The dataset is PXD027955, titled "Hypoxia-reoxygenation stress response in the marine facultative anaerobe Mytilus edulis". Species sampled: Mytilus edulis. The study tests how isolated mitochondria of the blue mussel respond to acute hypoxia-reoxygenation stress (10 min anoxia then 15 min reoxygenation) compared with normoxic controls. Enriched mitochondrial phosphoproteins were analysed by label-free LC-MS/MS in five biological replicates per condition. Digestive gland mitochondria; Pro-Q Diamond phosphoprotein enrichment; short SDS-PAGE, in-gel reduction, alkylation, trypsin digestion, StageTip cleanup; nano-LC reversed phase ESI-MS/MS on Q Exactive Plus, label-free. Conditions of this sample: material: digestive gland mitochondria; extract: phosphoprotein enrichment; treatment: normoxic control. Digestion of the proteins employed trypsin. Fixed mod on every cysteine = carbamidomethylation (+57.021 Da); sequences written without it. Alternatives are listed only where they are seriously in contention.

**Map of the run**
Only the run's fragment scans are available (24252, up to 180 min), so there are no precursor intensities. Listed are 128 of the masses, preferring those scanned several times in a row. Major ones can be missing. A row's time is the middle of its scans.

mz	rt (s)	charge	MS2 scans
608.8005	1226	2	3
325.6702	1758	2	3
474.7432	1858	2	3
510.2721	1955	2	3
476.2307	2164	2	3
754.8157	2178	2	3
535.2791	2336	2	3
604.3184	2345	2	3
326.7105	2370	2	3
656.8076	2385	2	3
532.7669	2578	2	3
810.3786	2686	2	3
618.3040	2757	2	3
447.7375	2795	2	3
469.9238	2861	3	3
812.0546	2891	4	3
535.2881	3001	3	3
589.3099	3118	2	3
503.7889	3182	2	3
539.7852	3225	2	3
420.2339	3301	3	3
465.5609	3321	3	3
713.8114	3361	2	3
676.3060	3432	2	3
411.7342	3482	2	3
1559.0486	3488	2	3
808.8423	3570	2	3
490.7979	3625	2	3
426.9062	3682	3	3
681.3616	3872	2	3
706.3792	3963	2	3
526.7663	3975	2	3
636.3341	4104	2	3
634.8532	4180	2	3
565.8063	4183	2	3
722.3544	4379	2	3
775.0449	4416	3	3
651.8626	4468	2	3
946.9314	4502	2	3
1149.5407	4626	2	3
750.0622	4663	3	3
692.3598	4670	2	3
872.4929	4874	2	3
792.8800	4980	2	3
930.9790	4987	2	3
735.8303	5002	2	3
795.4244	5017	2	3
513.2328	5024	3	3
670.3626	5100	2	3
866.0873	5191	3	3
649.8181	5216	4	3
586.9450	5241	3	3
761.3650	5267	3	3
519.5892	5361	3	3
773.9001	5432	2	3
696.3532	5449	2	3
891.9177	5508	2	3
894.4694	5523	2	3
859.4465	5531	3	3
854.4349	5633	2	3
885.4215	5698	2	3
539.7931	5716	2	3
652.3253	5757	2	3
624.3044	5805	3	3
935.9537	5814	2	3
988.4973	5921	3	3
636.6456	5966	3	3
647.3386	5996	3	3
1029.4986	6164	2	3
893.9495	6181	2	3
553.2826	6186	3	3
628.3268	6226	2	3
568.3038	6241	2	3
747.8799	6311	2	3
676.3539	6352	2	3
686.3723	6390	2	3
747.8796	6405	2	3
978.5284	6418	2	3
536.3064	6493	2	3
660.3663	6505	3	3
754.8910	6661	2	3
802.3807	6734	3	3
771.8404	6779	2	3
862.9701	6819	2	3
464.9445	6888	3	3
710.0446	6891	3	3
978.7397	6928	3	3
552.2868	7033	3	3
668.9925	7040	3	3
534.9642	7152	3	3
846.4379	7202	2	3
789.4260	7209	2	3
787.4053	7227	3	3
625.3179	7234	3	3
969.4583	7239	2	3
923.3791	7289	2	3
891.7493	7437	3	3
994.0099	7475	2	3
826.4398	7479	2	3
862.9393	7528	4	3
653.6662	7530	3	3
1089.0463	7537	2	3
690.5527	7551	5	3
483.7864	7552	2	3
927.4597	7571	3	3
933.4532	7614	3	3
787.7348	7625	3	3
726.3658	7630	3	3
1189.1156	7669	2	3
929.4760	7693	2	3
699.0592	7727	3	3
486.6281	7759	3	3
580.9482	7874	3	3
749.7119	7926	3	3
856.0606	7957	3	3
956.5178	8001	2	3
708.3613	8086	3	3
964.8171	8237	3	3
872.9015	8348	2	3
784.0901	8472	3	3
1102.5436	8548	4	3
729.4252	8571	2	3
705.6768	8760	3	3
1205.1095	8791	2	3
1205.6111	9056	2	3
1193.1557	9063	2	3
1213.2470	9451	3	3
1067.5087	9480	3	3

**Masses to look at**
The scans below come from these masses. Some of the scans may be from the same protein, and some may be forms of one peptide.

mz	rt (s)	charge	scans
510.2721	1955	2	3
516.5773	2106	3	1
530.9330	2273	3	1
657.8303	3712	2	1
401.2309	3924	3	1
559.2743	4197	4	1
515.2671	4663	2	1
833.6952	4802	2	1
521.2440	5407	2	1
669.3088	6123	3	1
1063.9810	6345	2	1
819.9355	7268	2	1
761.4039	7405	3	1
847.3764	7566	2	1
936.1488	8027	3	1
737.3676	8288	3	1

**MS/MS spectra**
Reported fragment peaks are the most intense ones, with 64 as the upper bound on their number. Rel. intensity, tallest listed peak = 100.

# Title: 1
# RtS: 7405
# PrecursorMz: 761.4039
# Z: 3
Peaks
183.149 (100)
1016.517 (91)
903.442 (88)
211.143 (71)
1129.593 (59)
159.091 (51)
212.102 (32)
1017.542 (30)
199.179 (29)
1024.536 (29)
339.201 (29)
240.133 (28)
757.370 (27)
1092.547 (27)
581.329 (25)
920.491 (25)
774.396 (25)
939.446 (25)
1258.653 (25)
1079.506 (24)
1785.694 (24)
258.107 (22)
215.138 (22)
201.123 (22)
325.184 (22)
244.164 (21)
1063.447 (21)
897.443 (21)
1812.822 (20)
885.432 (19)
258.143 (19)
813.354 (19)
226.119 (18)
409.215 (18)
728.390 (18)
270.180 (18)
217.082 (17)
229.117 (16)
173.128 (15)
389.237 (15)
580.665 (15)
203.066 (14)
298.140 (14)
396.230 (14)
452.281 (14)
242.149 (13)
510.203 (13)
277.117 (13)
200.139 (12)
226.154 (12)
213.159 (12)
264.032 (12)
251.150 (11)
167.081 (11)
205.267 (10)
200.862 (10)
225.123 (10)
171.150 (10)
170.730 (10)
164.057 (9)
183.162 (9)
Proposed peptide: LPLQEWEKELLEQQELEK - 99%
Protein: Androglobin (MEDL_27869, A0A8S3S486)
Fragment matches: 159.091 is Imm-W, 183.149 is a2, 211.143 is b2, 242.149 is internal LQ, 258.107 is internal QE, 258.143 is y2-H2O, 339.201 is internal PLQ, 389.237 is y3, 452.281 is b4, 581.329 is b5, 757.370 is y6-NH3, 774.396 is y6, 885.432 is y7-H2O, 903.442 is y7, 1016.517 is y8, 1024.536 is b8, 1129.593 is y9, 1258.653 is y10

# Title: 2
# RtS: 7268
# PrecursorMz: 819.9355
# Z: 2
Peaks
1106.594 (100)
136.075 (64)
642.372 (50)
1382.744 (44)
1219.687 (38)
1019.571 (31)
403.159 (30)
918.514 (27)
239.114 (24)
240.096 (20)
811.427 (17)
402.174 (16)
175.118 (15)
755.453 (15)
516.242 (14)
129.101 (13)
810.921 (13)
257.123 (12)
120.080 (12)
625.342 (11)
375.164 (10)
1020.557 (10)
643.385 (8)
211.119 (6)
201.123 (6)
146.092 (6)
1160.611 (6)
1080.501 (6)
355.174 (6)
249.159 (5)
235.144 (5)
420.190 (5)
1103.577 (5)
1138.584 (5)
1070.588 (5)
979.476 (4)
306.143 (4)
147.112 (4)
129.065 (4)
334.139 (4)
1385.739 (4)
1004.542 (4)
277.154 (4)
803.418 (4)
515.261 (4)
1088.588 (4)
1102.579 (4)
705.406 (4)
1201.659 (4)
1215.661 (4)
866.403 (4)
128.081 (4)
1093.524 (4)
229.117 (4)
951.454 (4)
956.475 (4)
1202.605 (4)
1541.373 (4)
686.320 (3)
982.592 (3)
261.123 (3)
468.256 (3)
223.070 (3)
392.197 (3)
Proposed peptide: QQYLSTYLPWAIR - 99%
Protein: Ubiquinone biosynthesis protein COQ4 homolog, mitochondrial (MEDL_19381, A0A8S3R9T7)
Fragment matches: 136.075 is Imm-Y, 175.118 is y1, 201.123 is internal LS, 239.114 is b2-H2O, 240.096 is b2-NH3, 249.159 is internal YL-CO, 257.123 is b2, 277.154 is internal YL, 355.174 is internal PWA, 392.197 is a3, 402.174 is b3-H2O, 403.159 is b3-NH3, 420.190 is b3, 468.256 is internal LPWA, 515.261 is b4-H2O, 516.242 is b4-NH3, 625.342 is y5-NH3, 642.372 is y5, 755.453 is y6, 810.921 is prec-H2O²⁺, 811.427 is prec-NH3²⁺, 866.403 is b7-H2O, 918.514 is y7, 979.476 is b8-H2O, 1019.571 is y8, 1088.588 is y9-H2O, 1106.594 is y9, 1201.659 is y10-H2O, 1219.687 is y10, 1382.744 is y11

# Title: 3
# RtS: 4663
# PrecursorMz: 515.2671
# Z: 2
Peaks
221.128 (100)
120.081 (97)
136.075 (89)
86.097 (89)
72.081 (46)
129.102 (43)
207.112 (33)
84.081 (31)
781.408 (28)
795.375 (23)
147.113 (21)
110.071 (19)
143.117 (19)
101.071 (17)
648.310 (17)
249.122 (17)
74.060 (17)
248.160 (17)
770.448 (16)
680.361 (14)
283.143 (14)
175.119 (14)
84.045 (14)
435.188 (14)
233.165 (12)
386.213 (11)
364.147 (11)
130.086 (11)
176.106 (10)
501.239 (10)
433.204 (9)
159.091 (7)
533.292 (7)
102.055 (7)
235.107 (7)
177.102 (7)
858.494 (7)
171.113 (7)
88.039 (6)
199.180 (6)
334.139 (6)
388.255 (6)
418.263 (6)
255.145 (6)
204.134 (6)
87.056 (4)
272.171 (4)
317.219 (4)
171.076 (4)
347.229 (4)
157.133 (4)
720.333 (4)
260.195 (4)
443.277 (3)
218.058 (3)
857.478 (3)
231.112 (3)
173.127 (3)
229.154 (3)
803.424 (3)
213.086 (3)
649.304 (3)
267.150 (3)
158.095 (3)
Proposed peptide: TFTFDAVTK - 99%
Protein: Androglobin (MEDL_27869, A0A8S3S486)
Fragment matches: 72.081 is Imm-V, 74.060 is a1, 84.081 is Imm-K-NH3, 88.039 is Imm-D, 120.081 is Imm-F, 129.102 is y1-H2O, 130.086 is y1-NH3, 147.113 is y1, 221.128 is a2, 231.112 is b2-H2O, 248.160 is y2, 249.122 is b2, 267.150 is y5²⁺, 334.139 is internal FDA, 347.229 is y3, 364.147 is internal TFD, 418.263 is y4, 435.188 is internal TFDA, 533.292 is y5, 680.361 is y6, 781.408 is y7

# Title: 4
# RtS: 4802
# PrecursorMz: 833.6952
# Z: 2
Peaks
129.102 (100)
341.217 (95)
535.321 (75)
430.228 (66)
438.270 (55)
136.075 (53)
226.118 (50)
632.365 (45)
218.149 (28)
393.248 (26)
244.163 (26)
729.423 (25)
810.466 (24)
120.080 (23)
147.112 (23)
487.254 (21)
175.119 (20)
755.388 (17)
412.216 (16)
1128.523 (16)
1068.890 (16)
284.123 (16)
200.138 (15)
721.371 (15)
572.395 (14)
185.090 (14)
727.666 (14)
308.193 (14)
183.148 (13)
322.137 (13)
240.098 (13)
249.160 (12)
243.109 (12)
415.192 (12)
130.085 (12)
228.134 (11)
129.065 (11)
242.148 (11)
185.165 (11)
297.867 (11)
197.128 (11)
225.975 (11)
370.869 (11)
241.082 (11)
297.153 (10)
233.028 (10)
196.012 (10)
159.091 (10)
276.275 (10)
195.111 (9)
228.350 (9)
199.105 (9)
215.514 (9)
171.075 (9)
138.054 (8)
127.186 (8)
Proposed peptide: unassigned

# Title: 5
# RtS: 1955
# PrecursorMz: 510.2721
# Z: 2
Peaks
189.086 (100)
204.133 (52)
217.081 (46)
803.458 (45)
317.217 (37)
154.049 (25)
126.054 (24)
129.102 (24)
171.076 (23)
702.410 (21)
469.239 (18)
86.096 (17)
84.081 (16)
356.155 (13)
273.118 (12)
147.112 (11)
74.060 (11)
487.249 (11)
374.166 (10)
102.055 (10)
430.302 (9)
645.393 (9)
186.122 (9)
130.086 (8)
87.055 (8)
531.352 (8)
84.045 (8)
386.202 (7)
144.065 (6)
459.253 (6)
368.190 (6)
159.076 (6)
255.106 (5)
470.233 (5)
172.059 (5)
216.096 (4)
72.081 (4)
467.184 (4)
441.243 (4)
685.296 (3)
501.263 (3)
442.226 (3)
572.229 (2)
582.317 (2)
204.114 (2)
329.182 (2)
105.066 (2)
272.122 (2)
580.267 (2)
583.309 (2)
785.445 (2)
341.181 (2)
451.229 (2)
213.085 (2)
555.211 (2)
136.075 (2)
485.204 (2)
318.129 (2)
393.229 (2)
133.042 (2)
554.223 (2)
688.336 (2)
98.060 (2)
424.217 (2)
Proposed peptide: SETGNTLLGK - 50% or SETGNTILGK - 50%
The I/L forms fit the peaks equally well.
Protein: GTPase IMAP family member 4 (MEDL_10145, A0A8S3QF01)
Fragment matches (top candidate): 74.060 is Imm-T, 84.045 is Imm-E-H2O, 84.081 is Imm-K-NH3, 86.096 is Imm-L/I, 87.055 is Imm-N, 102.055 is Imm-E, 129.102 is y1-H2O, 130.086 is y1-NH3, 147.112 is y1, 159.076 is internal TG, 186.122 is y2-H2O, 189.086 is a2, 204.133 is y2, 216.096 is internal NT, 217.081 is b2, 255.106 is internal TGN-H2O, 273.118 is internal TGN, 317.217 is y3, 318.129 is b3, 329.182 is internal NTL, 374.166 is internal TGNT, 386.202 is internal GNTL, 393.229 is y8-H2O²⁺, 430.302 is y4, 501.263 is prec-H2O²⁺, 531.352 is y5, 572.229 is b6-H2O, 645.393 is y6, 702.410 is y7, 785.445 is y8-H2O, 803.458 is y8

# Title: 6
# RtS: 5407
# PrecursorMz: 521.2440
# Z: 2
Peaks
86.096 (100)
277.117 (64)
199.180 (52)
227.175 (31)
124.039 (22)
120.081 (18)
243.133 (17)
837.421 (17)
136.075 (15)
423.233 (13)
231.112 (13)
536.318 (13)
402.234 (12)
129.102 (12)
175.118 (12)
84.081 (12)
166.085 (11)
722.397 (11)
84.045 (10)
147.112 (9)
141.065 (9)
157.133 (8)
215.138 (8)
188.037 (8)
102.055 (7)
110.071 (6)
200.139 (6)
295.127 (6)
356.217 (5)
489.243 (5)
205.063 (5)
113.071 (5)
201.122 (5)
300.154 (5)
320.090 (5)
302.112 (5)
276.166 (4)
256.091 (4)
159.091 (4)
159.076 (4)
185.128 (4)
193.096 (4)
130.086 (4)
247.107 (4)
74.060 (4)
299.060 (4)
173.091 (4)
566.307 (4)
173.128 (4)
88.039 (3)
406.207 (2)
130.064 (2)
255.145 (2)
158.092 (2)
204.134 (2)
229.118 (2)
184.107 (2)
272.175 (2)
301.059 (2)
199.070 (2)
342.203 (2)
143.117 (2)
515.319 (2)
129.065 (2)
Proposed peptide: GM[+15.9949]DWIFTR - 99%
Protein: Bicarbonate transporter-like transmembrane domain-containing protein (MEDL_56138, A0A8S3UN20)
Fragment matches: 74.060 is Imm-T, 86.096 is Imm-L/I, 88.039 is Imm-D, 120.081 is Imm-F, 141.065 is b2-CH4SO, 158.092 is y1-NH3, 159.091 is Imm-W, 175.118 is y1, 205.063 is b2, 256.091 is b3-CH4SO, 276.166 is y2, 320.090 is b3, 406.207 is y3-NH3, 423.233 is y3, 489.243 is prec-CH4SO²⁺, 536.318 is y4, 722.397 is y5, 837.421 is y6

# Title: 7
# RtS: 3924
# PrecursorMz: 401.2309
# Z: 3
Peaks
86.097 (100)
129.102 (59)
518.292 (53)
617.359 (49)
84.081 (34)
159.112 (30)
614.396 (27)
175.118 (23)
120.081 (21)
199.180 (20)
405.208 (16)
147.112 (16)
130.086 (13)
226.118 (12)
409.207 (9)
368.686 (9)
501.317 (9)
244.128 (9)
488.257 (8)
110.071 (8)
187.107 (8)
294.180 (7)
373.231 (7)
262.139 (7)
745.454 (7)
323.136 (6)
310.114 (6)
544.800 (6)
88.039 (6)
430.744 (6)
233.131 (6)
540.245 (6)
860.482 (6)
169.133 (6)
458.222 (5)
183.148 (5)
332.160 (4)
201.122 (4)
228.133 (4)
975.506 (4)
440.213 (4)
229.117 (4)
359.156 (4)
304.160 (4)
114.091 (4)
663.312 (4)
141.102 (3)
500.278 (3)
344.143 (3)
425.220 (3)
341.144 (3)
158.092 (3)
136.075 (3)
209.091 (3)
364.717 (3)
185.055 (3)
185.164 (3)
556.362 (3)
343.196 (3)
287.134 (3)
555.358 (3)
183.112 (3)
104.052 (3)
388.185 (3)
Proposed peptide: LLDDKVLTER - 99%
Protein: Uncharacterized protein (MEDL_9307, A0A8S3QBP9)
Fragment matches: 84.081 is Imm-K-NH3, 86.097 is Imm-L/I, 88.039 is Imm-D, 158.092 is y1-NH3, 175.118 is y1, 199.180 is a2, 201.122 is internal LD-CO, 229.117 is internal LD, 244.128 is internal DK, 287.134 is y2-NH3, 304.160 is y2, 343.196 is internal DKV, 344.143 is internal LDD, 359.156 is internal DDK, 364.717 is y6-NH3²⁺, 373.231 is y6²⁺, 388.185 is y3-NH3, 405.208 is y3, 430.744 is y7²⁺, 458.222 is internal DDKV, 488.257 is y8²⁺, 500.278 is y4-H2O, 518.292 is y4, 544.800 is y9²⁺, 617.359 is y5, 745.454 is y6, 860.482 is y7, 975.506 is y8

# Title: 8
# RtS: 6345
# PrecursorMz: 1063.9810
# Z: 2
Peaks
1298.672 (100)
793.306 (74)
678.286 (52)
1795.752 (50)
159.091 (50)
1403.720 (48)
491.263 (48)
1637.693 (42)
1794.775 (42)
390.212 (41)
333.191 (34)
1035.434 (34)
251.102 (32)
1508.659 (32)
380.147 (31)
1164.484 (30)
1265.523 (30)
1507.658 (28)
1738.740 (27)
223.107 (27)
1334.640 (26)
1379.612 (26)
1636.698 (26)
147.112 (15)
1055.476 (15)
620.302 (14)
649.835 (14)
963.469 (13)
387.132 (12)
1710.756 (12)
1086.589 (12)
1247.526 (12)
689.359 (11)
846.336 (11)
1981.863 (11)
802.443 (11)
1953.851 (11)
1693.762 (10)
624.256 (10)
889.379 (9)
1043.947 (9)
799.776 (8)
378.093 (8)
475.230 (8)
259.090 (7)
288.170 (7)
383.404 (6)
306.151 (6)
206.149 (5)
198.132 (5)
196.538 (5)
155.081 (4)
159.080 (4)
Proposed peptide: YNREDDLEETLEETGWK - 99%
Protein: Transmembrane 9 superfamily member (MEDL_4754, A0A8S3Q2D0)
Fragment matches: 147.112 is y1, 159.091 is Imm-W, 259.090 is internal EE, 333.191 is y2, 390.212 is y3, 491.263 is y4, 620.302 is y5, 624.256 is b10-H2O²⁺, 678.286 is b5, 793.306 is b6, 889.379 is b7-NH3, 963.469 is y8, 1035.434 is b8, 1055.476 is prec-NH3²⁺, 1164.484 is b9, 1247.526 is b10-H2O, 1265.523 is b10, 1334.640 is y11, 1507.658 is b12, 1508.659 is b12 13C, 1636.698 is b13, 1637.693 is b13 13C, 1693.762 is y14, 1794.775 is b15

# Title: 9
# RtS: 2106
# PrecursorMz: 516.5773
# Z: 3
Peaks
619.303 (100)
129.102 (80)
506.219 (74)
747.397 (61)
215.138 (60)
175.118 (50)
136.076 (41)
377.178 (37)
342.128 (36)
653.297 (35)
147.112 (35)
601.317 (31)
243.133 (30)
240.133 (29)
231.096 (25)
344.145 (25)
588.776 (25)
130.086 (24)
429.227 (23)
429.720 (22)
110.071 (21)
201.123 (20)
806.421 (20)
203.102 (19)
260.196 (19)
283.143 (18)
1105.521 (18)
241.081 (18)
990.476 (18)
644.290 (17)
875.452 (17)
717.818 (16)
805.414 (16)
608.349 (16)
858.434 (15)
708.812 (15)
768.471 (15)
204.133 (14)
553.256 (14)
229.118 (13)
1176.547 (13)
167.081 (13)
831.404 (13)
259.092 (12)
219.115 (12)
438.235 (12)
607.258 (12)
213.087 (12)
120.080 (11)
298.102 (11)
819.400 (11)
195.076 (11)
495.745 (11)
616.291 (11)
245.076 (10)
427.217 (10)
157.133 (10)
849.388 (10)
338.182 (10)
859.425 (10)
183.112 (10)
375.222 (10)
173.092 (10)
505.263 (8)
Proposed peptide: IEEADDQKIESDR - 99%
Protein: DNAH (MEDL_44628, A0A8S3TJY6)
Fragment matches: 175.118 is y1, 215.138 is a2, 231.096 is internal EE-CO, 241.081 is internal EE-H2O, 243.133 is b2, 259.092 is internal EE, 377.178 is y3, 429.227 is y7-H2O²⁺, 429.720 is y7-NH3²⁺, 438.235 is y7²⁺, 495.745 is y8²⁺, 506.219 is y4, 553.256 is y9²⁺, 588.776 is y10²⁺, 619.303 is y5, 644.290 is y11-H2O²⁺, 653.297 is y11²⁺, 708.812 is y12-H2O²⁺, 717.818 is y12²⁺, 747.397 is y6, 858.434 is y7-NH3, 875.452 is y7, 990.476 is y8, 1176.547 is y10

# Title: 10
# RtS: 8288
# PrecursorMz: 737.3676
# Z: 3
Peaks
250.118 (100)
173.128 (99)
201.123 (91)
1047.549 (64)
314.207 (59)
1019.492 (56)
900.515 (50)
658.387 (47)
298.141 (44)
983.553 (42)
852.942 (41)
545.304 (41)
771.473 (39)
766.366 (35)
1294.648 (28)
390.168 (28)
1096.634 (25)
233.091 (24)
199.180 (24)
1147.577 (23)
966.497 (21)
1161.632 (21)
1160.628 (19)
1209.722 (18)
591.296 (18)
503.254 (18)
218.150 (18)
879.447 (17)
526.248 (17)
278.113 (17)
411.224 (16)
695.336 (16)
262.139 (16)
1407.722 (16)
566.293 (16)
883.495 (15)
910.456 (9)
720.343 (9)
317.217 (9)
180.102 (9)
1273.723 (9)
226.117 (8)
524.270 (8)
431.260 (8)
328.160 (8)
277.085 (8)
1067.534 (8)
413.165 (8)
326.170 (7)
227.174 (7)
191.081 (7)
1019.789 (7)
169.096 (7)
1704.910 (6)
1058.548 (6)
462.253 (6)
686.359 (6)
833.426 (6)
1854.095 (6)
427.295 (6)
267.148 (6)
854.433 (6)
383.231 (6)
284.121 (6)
Proposed peptide: NYLDPAEIFKGELEESIDK - 99%
Protein: DNAH (MEDL_44628, A0A8S3TJY6)
Fragment matches: 250.118 is a2, 262.139 is y2, 278.113 is b2, 284.121 is internal DPA, 298.141 is internal PAE, 326.170 is internal LDP, 411.224 is internal PAEI, 413.165 is internal DPAE, 462.253 is y4, 591.296 is y5, 720.343 is y6, 833.426 is y7, 852.942 is y15²⁺, 910.456 is y16²⁺, 1019.492 is y9, 1147.577 is y10, 1294.648 is y11, 1407.722 is y12
Likely co-fragmented peptide: TVLIM[+15.9949]ELINNVAK (2+), giving 201.123 is b2, 218.150 is y2, 314.207 is b3, 317.217 is y3, 431.260 is y4, 545.304 is y5, 658.387 is y6, 771.473 is y7, 900.515 is y8, 1047.549 is y9, 1160.628 is y10, 1273.723 is y11

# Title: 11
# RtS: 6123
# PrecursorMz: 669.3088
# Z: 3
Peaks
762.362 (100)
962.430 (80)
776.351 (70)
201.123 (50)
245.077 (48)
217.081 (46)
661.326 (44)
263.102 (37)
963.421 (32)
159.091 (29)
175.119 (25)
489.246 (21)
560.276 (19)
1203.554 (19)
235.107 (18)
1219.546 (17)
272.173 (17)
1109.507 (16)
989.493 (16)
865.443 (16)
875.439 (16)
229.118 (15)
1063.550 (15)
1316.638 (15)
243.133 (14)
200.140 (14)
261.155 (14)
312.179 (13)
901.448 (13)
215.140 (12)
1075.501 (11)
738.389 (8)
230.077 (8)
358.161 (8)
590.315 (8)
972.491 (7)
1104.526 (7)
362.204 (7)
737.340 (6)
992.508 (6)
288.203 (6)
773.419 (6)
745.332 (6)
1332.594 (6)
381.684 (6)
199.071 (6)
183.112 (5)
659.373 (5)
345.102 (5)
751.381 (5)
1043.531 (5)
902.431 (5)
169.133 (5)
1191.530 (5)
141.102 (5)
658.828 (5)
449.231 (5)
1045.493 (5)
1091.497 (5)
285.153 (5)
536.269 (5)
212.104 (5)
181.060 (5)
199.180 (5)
Proposed peptide: DELEWLDDNLPESHHR isolated at M+1 - 99%
Protein: Bicarbonate transporter-like transmembrane domain-containing protein (MEDL_56138, A0A8S3UN20)
Fragment matches: 159.091 is Imm-W, 175.119 is y1, 217.081 is a2, 245.077 is b2, 312.179 is y2, 345.102 is internal DDN, 358.161 is b3, 381.684 is y6²⁺, 449.231 is y3, 536.269 is y4, 745.332 is y6-NH3, 762.362 is y6, 875.439 is y7, 989.493 is y8, 1104.526 is y9, 1219.546 is y10

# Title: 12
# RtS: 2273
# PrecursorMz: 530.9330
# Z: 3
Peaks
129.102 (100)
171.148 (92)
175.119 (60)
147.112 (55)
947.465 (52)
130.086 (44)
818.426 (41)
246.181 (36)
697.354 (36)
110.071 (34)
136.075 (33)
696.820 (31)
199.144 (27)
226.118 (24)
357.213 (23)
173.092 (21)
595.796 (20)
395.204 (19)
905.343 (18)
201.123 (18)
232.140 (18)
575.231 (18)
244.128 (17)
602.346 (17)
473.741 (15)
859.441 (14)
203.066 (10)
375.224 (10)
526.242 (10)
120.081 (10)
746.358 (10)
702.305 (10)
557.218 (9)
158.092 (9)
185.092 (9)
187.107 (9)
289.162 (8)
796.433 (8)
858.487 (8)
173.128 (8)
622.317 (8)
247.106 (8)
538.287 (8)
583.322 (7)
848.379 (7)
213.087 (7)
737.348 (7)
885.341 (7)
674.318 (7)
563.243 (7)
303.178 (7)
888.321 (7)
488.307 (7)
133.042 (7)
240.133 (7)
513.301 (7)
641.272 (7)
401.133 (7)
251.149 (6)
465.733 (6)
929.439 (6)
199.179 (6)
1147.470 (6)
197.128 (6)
Proposed peptide: VVSDDKESENIEVK - 99%
Protein: Androglobin (MEDL_27869, A0A8S3S486)
Fragment matches: 129.102 is y1-H2O, 130.086 is y1-NH3, 147.112 is y1, 171.148 is a2, 187.107 is internal VS, 199.144 is b2, 203.066 is internal SD, 244.128 is internal DK, 246.181 is y2, 357.213 is y3-H2O, 375.224 is y3, 488.307 is y4, 538.287 is y9²⁺, 595.796 is y10²⁺, 602.346 is y5, 696.820 is y12²⁺, 737.348 is y13-H2O²⁺, 746.358 is y13²⁺, 818.426 is y7, 947.465 is y8

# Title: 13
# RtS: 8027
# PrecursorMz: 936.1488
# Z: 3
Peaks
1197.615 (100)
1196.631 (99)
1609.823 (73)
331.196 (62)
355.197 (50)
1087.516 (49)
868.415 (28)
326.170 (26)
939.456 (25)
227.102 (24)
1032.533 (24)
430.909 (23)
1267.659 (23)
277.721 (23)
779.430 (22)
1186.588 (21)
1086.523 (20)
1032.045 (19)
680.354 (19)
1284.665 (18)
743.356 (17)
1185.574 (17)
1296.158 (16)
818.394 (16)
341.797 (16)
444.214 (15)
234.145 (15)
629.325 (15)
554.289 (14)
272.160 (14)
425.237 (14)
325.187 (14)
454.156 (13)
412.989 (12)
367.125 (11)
Proposed peptide: TGLEDNIVPEKPEVVVFATYWSPSK isolated at M+1 - 90%
Protein: Androglobin (MEDL_27869, A0A8S3S486)
Fragment matches: 227.102 is internal PE, 234.145 is y2, 272.160 is b3, 326.170 is internal VPE, 331.196 is y3, 355.197 is internal PEK, 425.237 is internal PEVV, 743.356 is b7, 868.415 is y7, 939.456 is y8, 1032.045 is y18²⁺, 1086.523 is y9, 1267.659 is y22²⁺, 1284.665 is y11, 1609.823 is y14

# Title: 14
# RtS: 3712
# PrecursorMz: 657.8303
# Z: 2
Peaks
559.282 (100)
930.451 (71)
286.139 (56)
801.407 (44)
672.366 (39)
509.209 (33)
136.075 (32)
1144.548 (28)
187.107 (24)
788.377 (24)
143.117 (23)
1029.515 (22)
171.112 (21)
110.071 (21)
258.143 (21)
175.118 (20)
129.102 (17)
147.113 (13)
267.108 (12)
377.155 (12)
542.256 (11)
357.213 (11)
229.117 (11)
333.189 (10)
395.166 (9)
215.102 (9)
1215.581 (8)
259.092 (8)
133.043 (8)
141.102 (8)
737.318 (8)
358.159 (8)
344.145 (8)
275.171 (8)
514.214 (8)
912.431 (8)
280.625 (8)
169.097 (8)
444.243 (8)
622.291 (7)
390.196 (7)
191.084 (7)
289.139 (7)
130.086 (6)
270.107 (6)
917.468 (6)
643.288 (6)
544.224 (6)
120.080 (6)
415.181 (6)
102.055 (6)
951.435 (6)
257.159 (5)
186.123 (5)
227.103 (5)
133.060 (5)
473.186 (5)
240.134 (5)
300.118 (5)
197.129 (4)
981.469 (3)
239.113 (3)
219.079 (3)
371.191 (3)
Proposed peptide: VADVEEIPESAR - 99%
Protein: DNAH (MEDL_44628, A0A8S3TJY6)
Fragment matches: 102.055 is Imm-E, 143.117 is a2, 171.112 is b2, 175.118 is y1, 187.107 is internal DV-CO, 215.102 is internal DV, 227.103 is internal PE, 229.117 is internal VE, 258.143 is a3, 259.092 is internal EE, 286.139 is b3, 333.189 is y3, 344.145 is internal DVE, 358.159 is internal VEE, 415.181 is internal ADVE, 473.186 is internal DVEE, 542.256 is y5-NH3, 559.282 is y5, 643.288 is b6, 672.366 is y6, 801.407 is y7, 930.451 is y8, 1029.515 is y9, 1144.548 is y10, 1215.581 is y11

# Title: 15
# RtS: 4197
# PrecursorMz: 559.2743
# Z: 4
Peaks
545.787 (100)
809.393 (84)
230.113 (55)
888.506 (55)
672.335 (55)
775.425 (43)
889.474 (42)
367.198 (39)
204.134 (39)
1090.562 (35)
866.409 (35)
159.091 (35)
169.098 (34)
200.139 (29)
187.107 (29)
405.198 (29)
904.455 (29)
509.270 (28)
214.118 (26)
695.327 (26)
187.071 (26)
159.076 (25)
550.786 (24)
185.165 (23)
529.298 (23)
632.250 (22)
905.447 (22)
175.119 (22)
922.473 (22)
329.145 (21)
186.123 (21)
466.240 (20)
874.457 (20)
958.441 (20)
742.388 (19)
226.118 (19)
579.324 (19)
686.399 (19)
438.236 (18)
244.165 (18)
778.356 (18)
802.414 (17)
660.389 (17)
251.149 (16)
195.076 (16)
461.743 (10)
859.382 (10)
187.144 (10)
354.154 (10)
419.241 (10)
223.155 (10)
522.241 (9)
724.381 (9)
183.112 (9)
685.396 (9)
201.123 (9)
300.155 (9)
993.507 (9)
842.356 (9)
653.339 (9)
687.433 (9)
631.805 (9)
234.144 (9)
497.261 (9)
Proposed peptide: ADVNIKDSEGDPALHYAAYGK - 99%
Protein: Poly [ADP-ribose] polymerase (MEDL_43402, A0A8S3TGB5)
Fragment matches: 159.076 is a2, 186.123 is y2-H2O, 187.071 is b2, 187.107 is y2-NH3, 204.134 is y2, 329.145 is internal DVN, 367.198 is y3, 405.198 is y7²⁺, 419.241 is internal PALH, 438.236 is y4, 461.743 is y8²⁺, 497.261 is y9²⁺, 509.270 is y5, 545.787 is y10²⁺, 631.805 is y12²⁺, 653.339 is internal PALHYA, 672.335 is y6, 809.393 is y7, 905.447 is y8-NH3, 922.473 is y8, 993.507 is y9, 1090.562 is y10

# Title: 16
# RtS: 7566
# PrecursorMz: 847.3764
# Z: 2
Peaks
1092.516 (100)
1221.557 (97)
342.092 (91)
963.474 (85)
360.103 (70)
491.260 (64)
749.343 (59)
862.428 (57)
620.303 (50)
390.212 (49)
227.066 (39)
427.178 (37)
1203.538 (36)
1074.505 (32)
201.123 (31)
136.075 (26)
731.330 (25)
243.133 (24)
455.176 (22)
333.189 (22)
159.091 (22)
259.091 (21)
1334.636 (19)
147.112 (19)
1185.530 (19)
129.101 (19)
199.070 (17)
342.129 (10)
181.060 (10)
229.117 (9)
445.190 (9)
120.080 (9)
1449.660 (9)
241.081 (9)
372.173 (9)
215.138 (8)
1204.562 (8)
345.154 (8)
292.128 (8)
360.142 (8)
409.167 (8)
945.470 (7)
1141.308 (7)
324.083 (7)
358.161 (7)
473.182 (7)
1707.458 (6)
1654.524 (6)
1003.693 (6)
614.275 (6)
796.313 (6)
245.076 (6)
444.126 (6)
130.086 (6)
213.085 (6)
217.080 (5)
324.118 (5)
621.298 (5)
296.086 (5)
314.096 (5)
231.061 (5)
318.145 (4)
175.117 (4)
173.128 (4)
Against scan 8, this peptide measures about 433.21 Da lighter. The peaks in common include scan 8's y1, y2, y3, y4, y5, y8 and y11. Moved by the same mass: scan 8's b5 to 245.076 (b2 here), b6 to 360.103 (b3 here).
Proposed peptide: EDDLEETLEETGWK - 99%
Protein: Transmembrane 9 superfamily member (MEDL_4754, A0A8S3Q2D0)
Fragment matches: 129.101 is y1-H2O, 130.086 is y1-NH3, 147.112 is y1, 159.091 is Imm-W, 201.123 is internal DL-CO, 215.138 is internal TL, 217.080 is a2, 227.066 is b2-H2O, 229.117 is internal DL, 231.061 is internal DD, 241.081 is internal EE-H2O, 243.133 is internal LE, 245.076 is b2, 259.091 is internal EE, 333.189 is y2, 342.092 is b3-H2O, 345.154 is internal TGW, 358.161 is internal DLE, 360.103 is b3, 372.173 is internal LEE, 390.212 is y3, 445.190 is a4, 455.176 is b4-H2O, 473.182 is b4, 491.260 is y4, 620.303 is y5, 731.330 is y6-H2O, 749.343 is y6, 862.428 is y7, 945.470 is y8-H2O, 963.474 is y8, 1074.505 is y9-H2O, 1092.516 is y9, 1203.538 is y10-H2O, 1221.557 is y10, 1334.636 is y11, 1449.660 is y12

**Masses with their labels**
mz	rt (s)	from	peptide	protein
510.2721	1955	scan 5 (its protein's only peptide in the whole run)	SETGNTLLGK (I or L uncertain)	GTPase IMAP family member 4 (A0A8S3QF01) (rests on one peptide)
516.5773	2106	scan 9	IEEADDQKIESDR	DNAH (A0A8S3TJY6)
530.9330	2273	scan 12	VVSDDKESENIEVK	Androglobin (A0A8S3S486)
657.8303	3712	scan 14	VADVEEIPESAR	DNAH (A0A8S3TJY6)
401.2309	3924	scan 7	LLDDKVLTER	Uncharacterized protein (A0A8S3QBP9)
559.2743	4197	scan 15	ADVNIKDSEGDPALHYAAYGK	Poly [ADP-ribose] polymerase (A0A8S3TGB5)
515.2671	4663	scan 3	TFTFDAVTK	Androglobin (A0A8S3S486)
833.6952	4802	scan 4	unassigned	-
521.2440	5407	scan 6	GM[+15.9949]DWIFTR	Bicarbonate transporter-like transmembrane domain-containing protein (A0A8S3UN20)
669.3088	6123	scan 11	DELEWLDDNLPESHHR isolated at M+1	Bicarbonate transporter-like transmembrane domain-containing protein (A0A8S3UN20)
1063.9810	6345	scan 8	YNREDDLEETLEETGWK	Transmembrane 9 superfamily member (A0A8S3Q2D0)
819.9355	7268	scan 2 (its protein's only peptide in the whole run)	QQYLSTYLPWAIR	Ubiquinone biosynthesis protein COQ4 homolog, mitochondrial (A0A8S3R9T7) (rests on one peptide)
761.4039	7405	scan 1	LPLQEWEKELLEQQELEK	Androglobin (A0A8S3S486)
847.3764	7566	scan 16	EDDLEETLEETGWK	Transmembrane 9 superfamily member (A0A8S3Q2D0)
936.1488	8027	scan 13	TGLEDNIVPEKPEVVVFATYWSPSK isolated at M+1	Androglobin (A0A8S3S486)
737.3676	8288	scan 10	NYLDPAEIFKGELEESIDK	DNAH (A0A8S3TJY6)

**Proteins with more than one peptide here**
- Scans 1, 3, 12 and 13: 4 peptides of Androglobin (MEDL_27869, A0A8S3S486). These scans cover residues 356-373, 440-464, 1059-1067 and 1563-1576 of its 1808 residues.
- Scans 6 and 11: 2 peptides of Bicarbonate transporter-like transmembrane domain-containing protein (MEDL_56138, A0A8S3UN20). These scans cover residues 383-406 of its 493 residues.
- Scans 8 and 16: 2 peptides of Transmembrane 9 superfamily member (MEDL_4754, A0A8S3Q2D0). These scans cover residues 74-90 of its 404 residues.
- Scans 9, 10 and 14: 3 peptides of DNAH (MEDL_44628, A0A8S3TJY6). These scans cover residues 175-187, 351-369 and 688-699 of its 754 residues.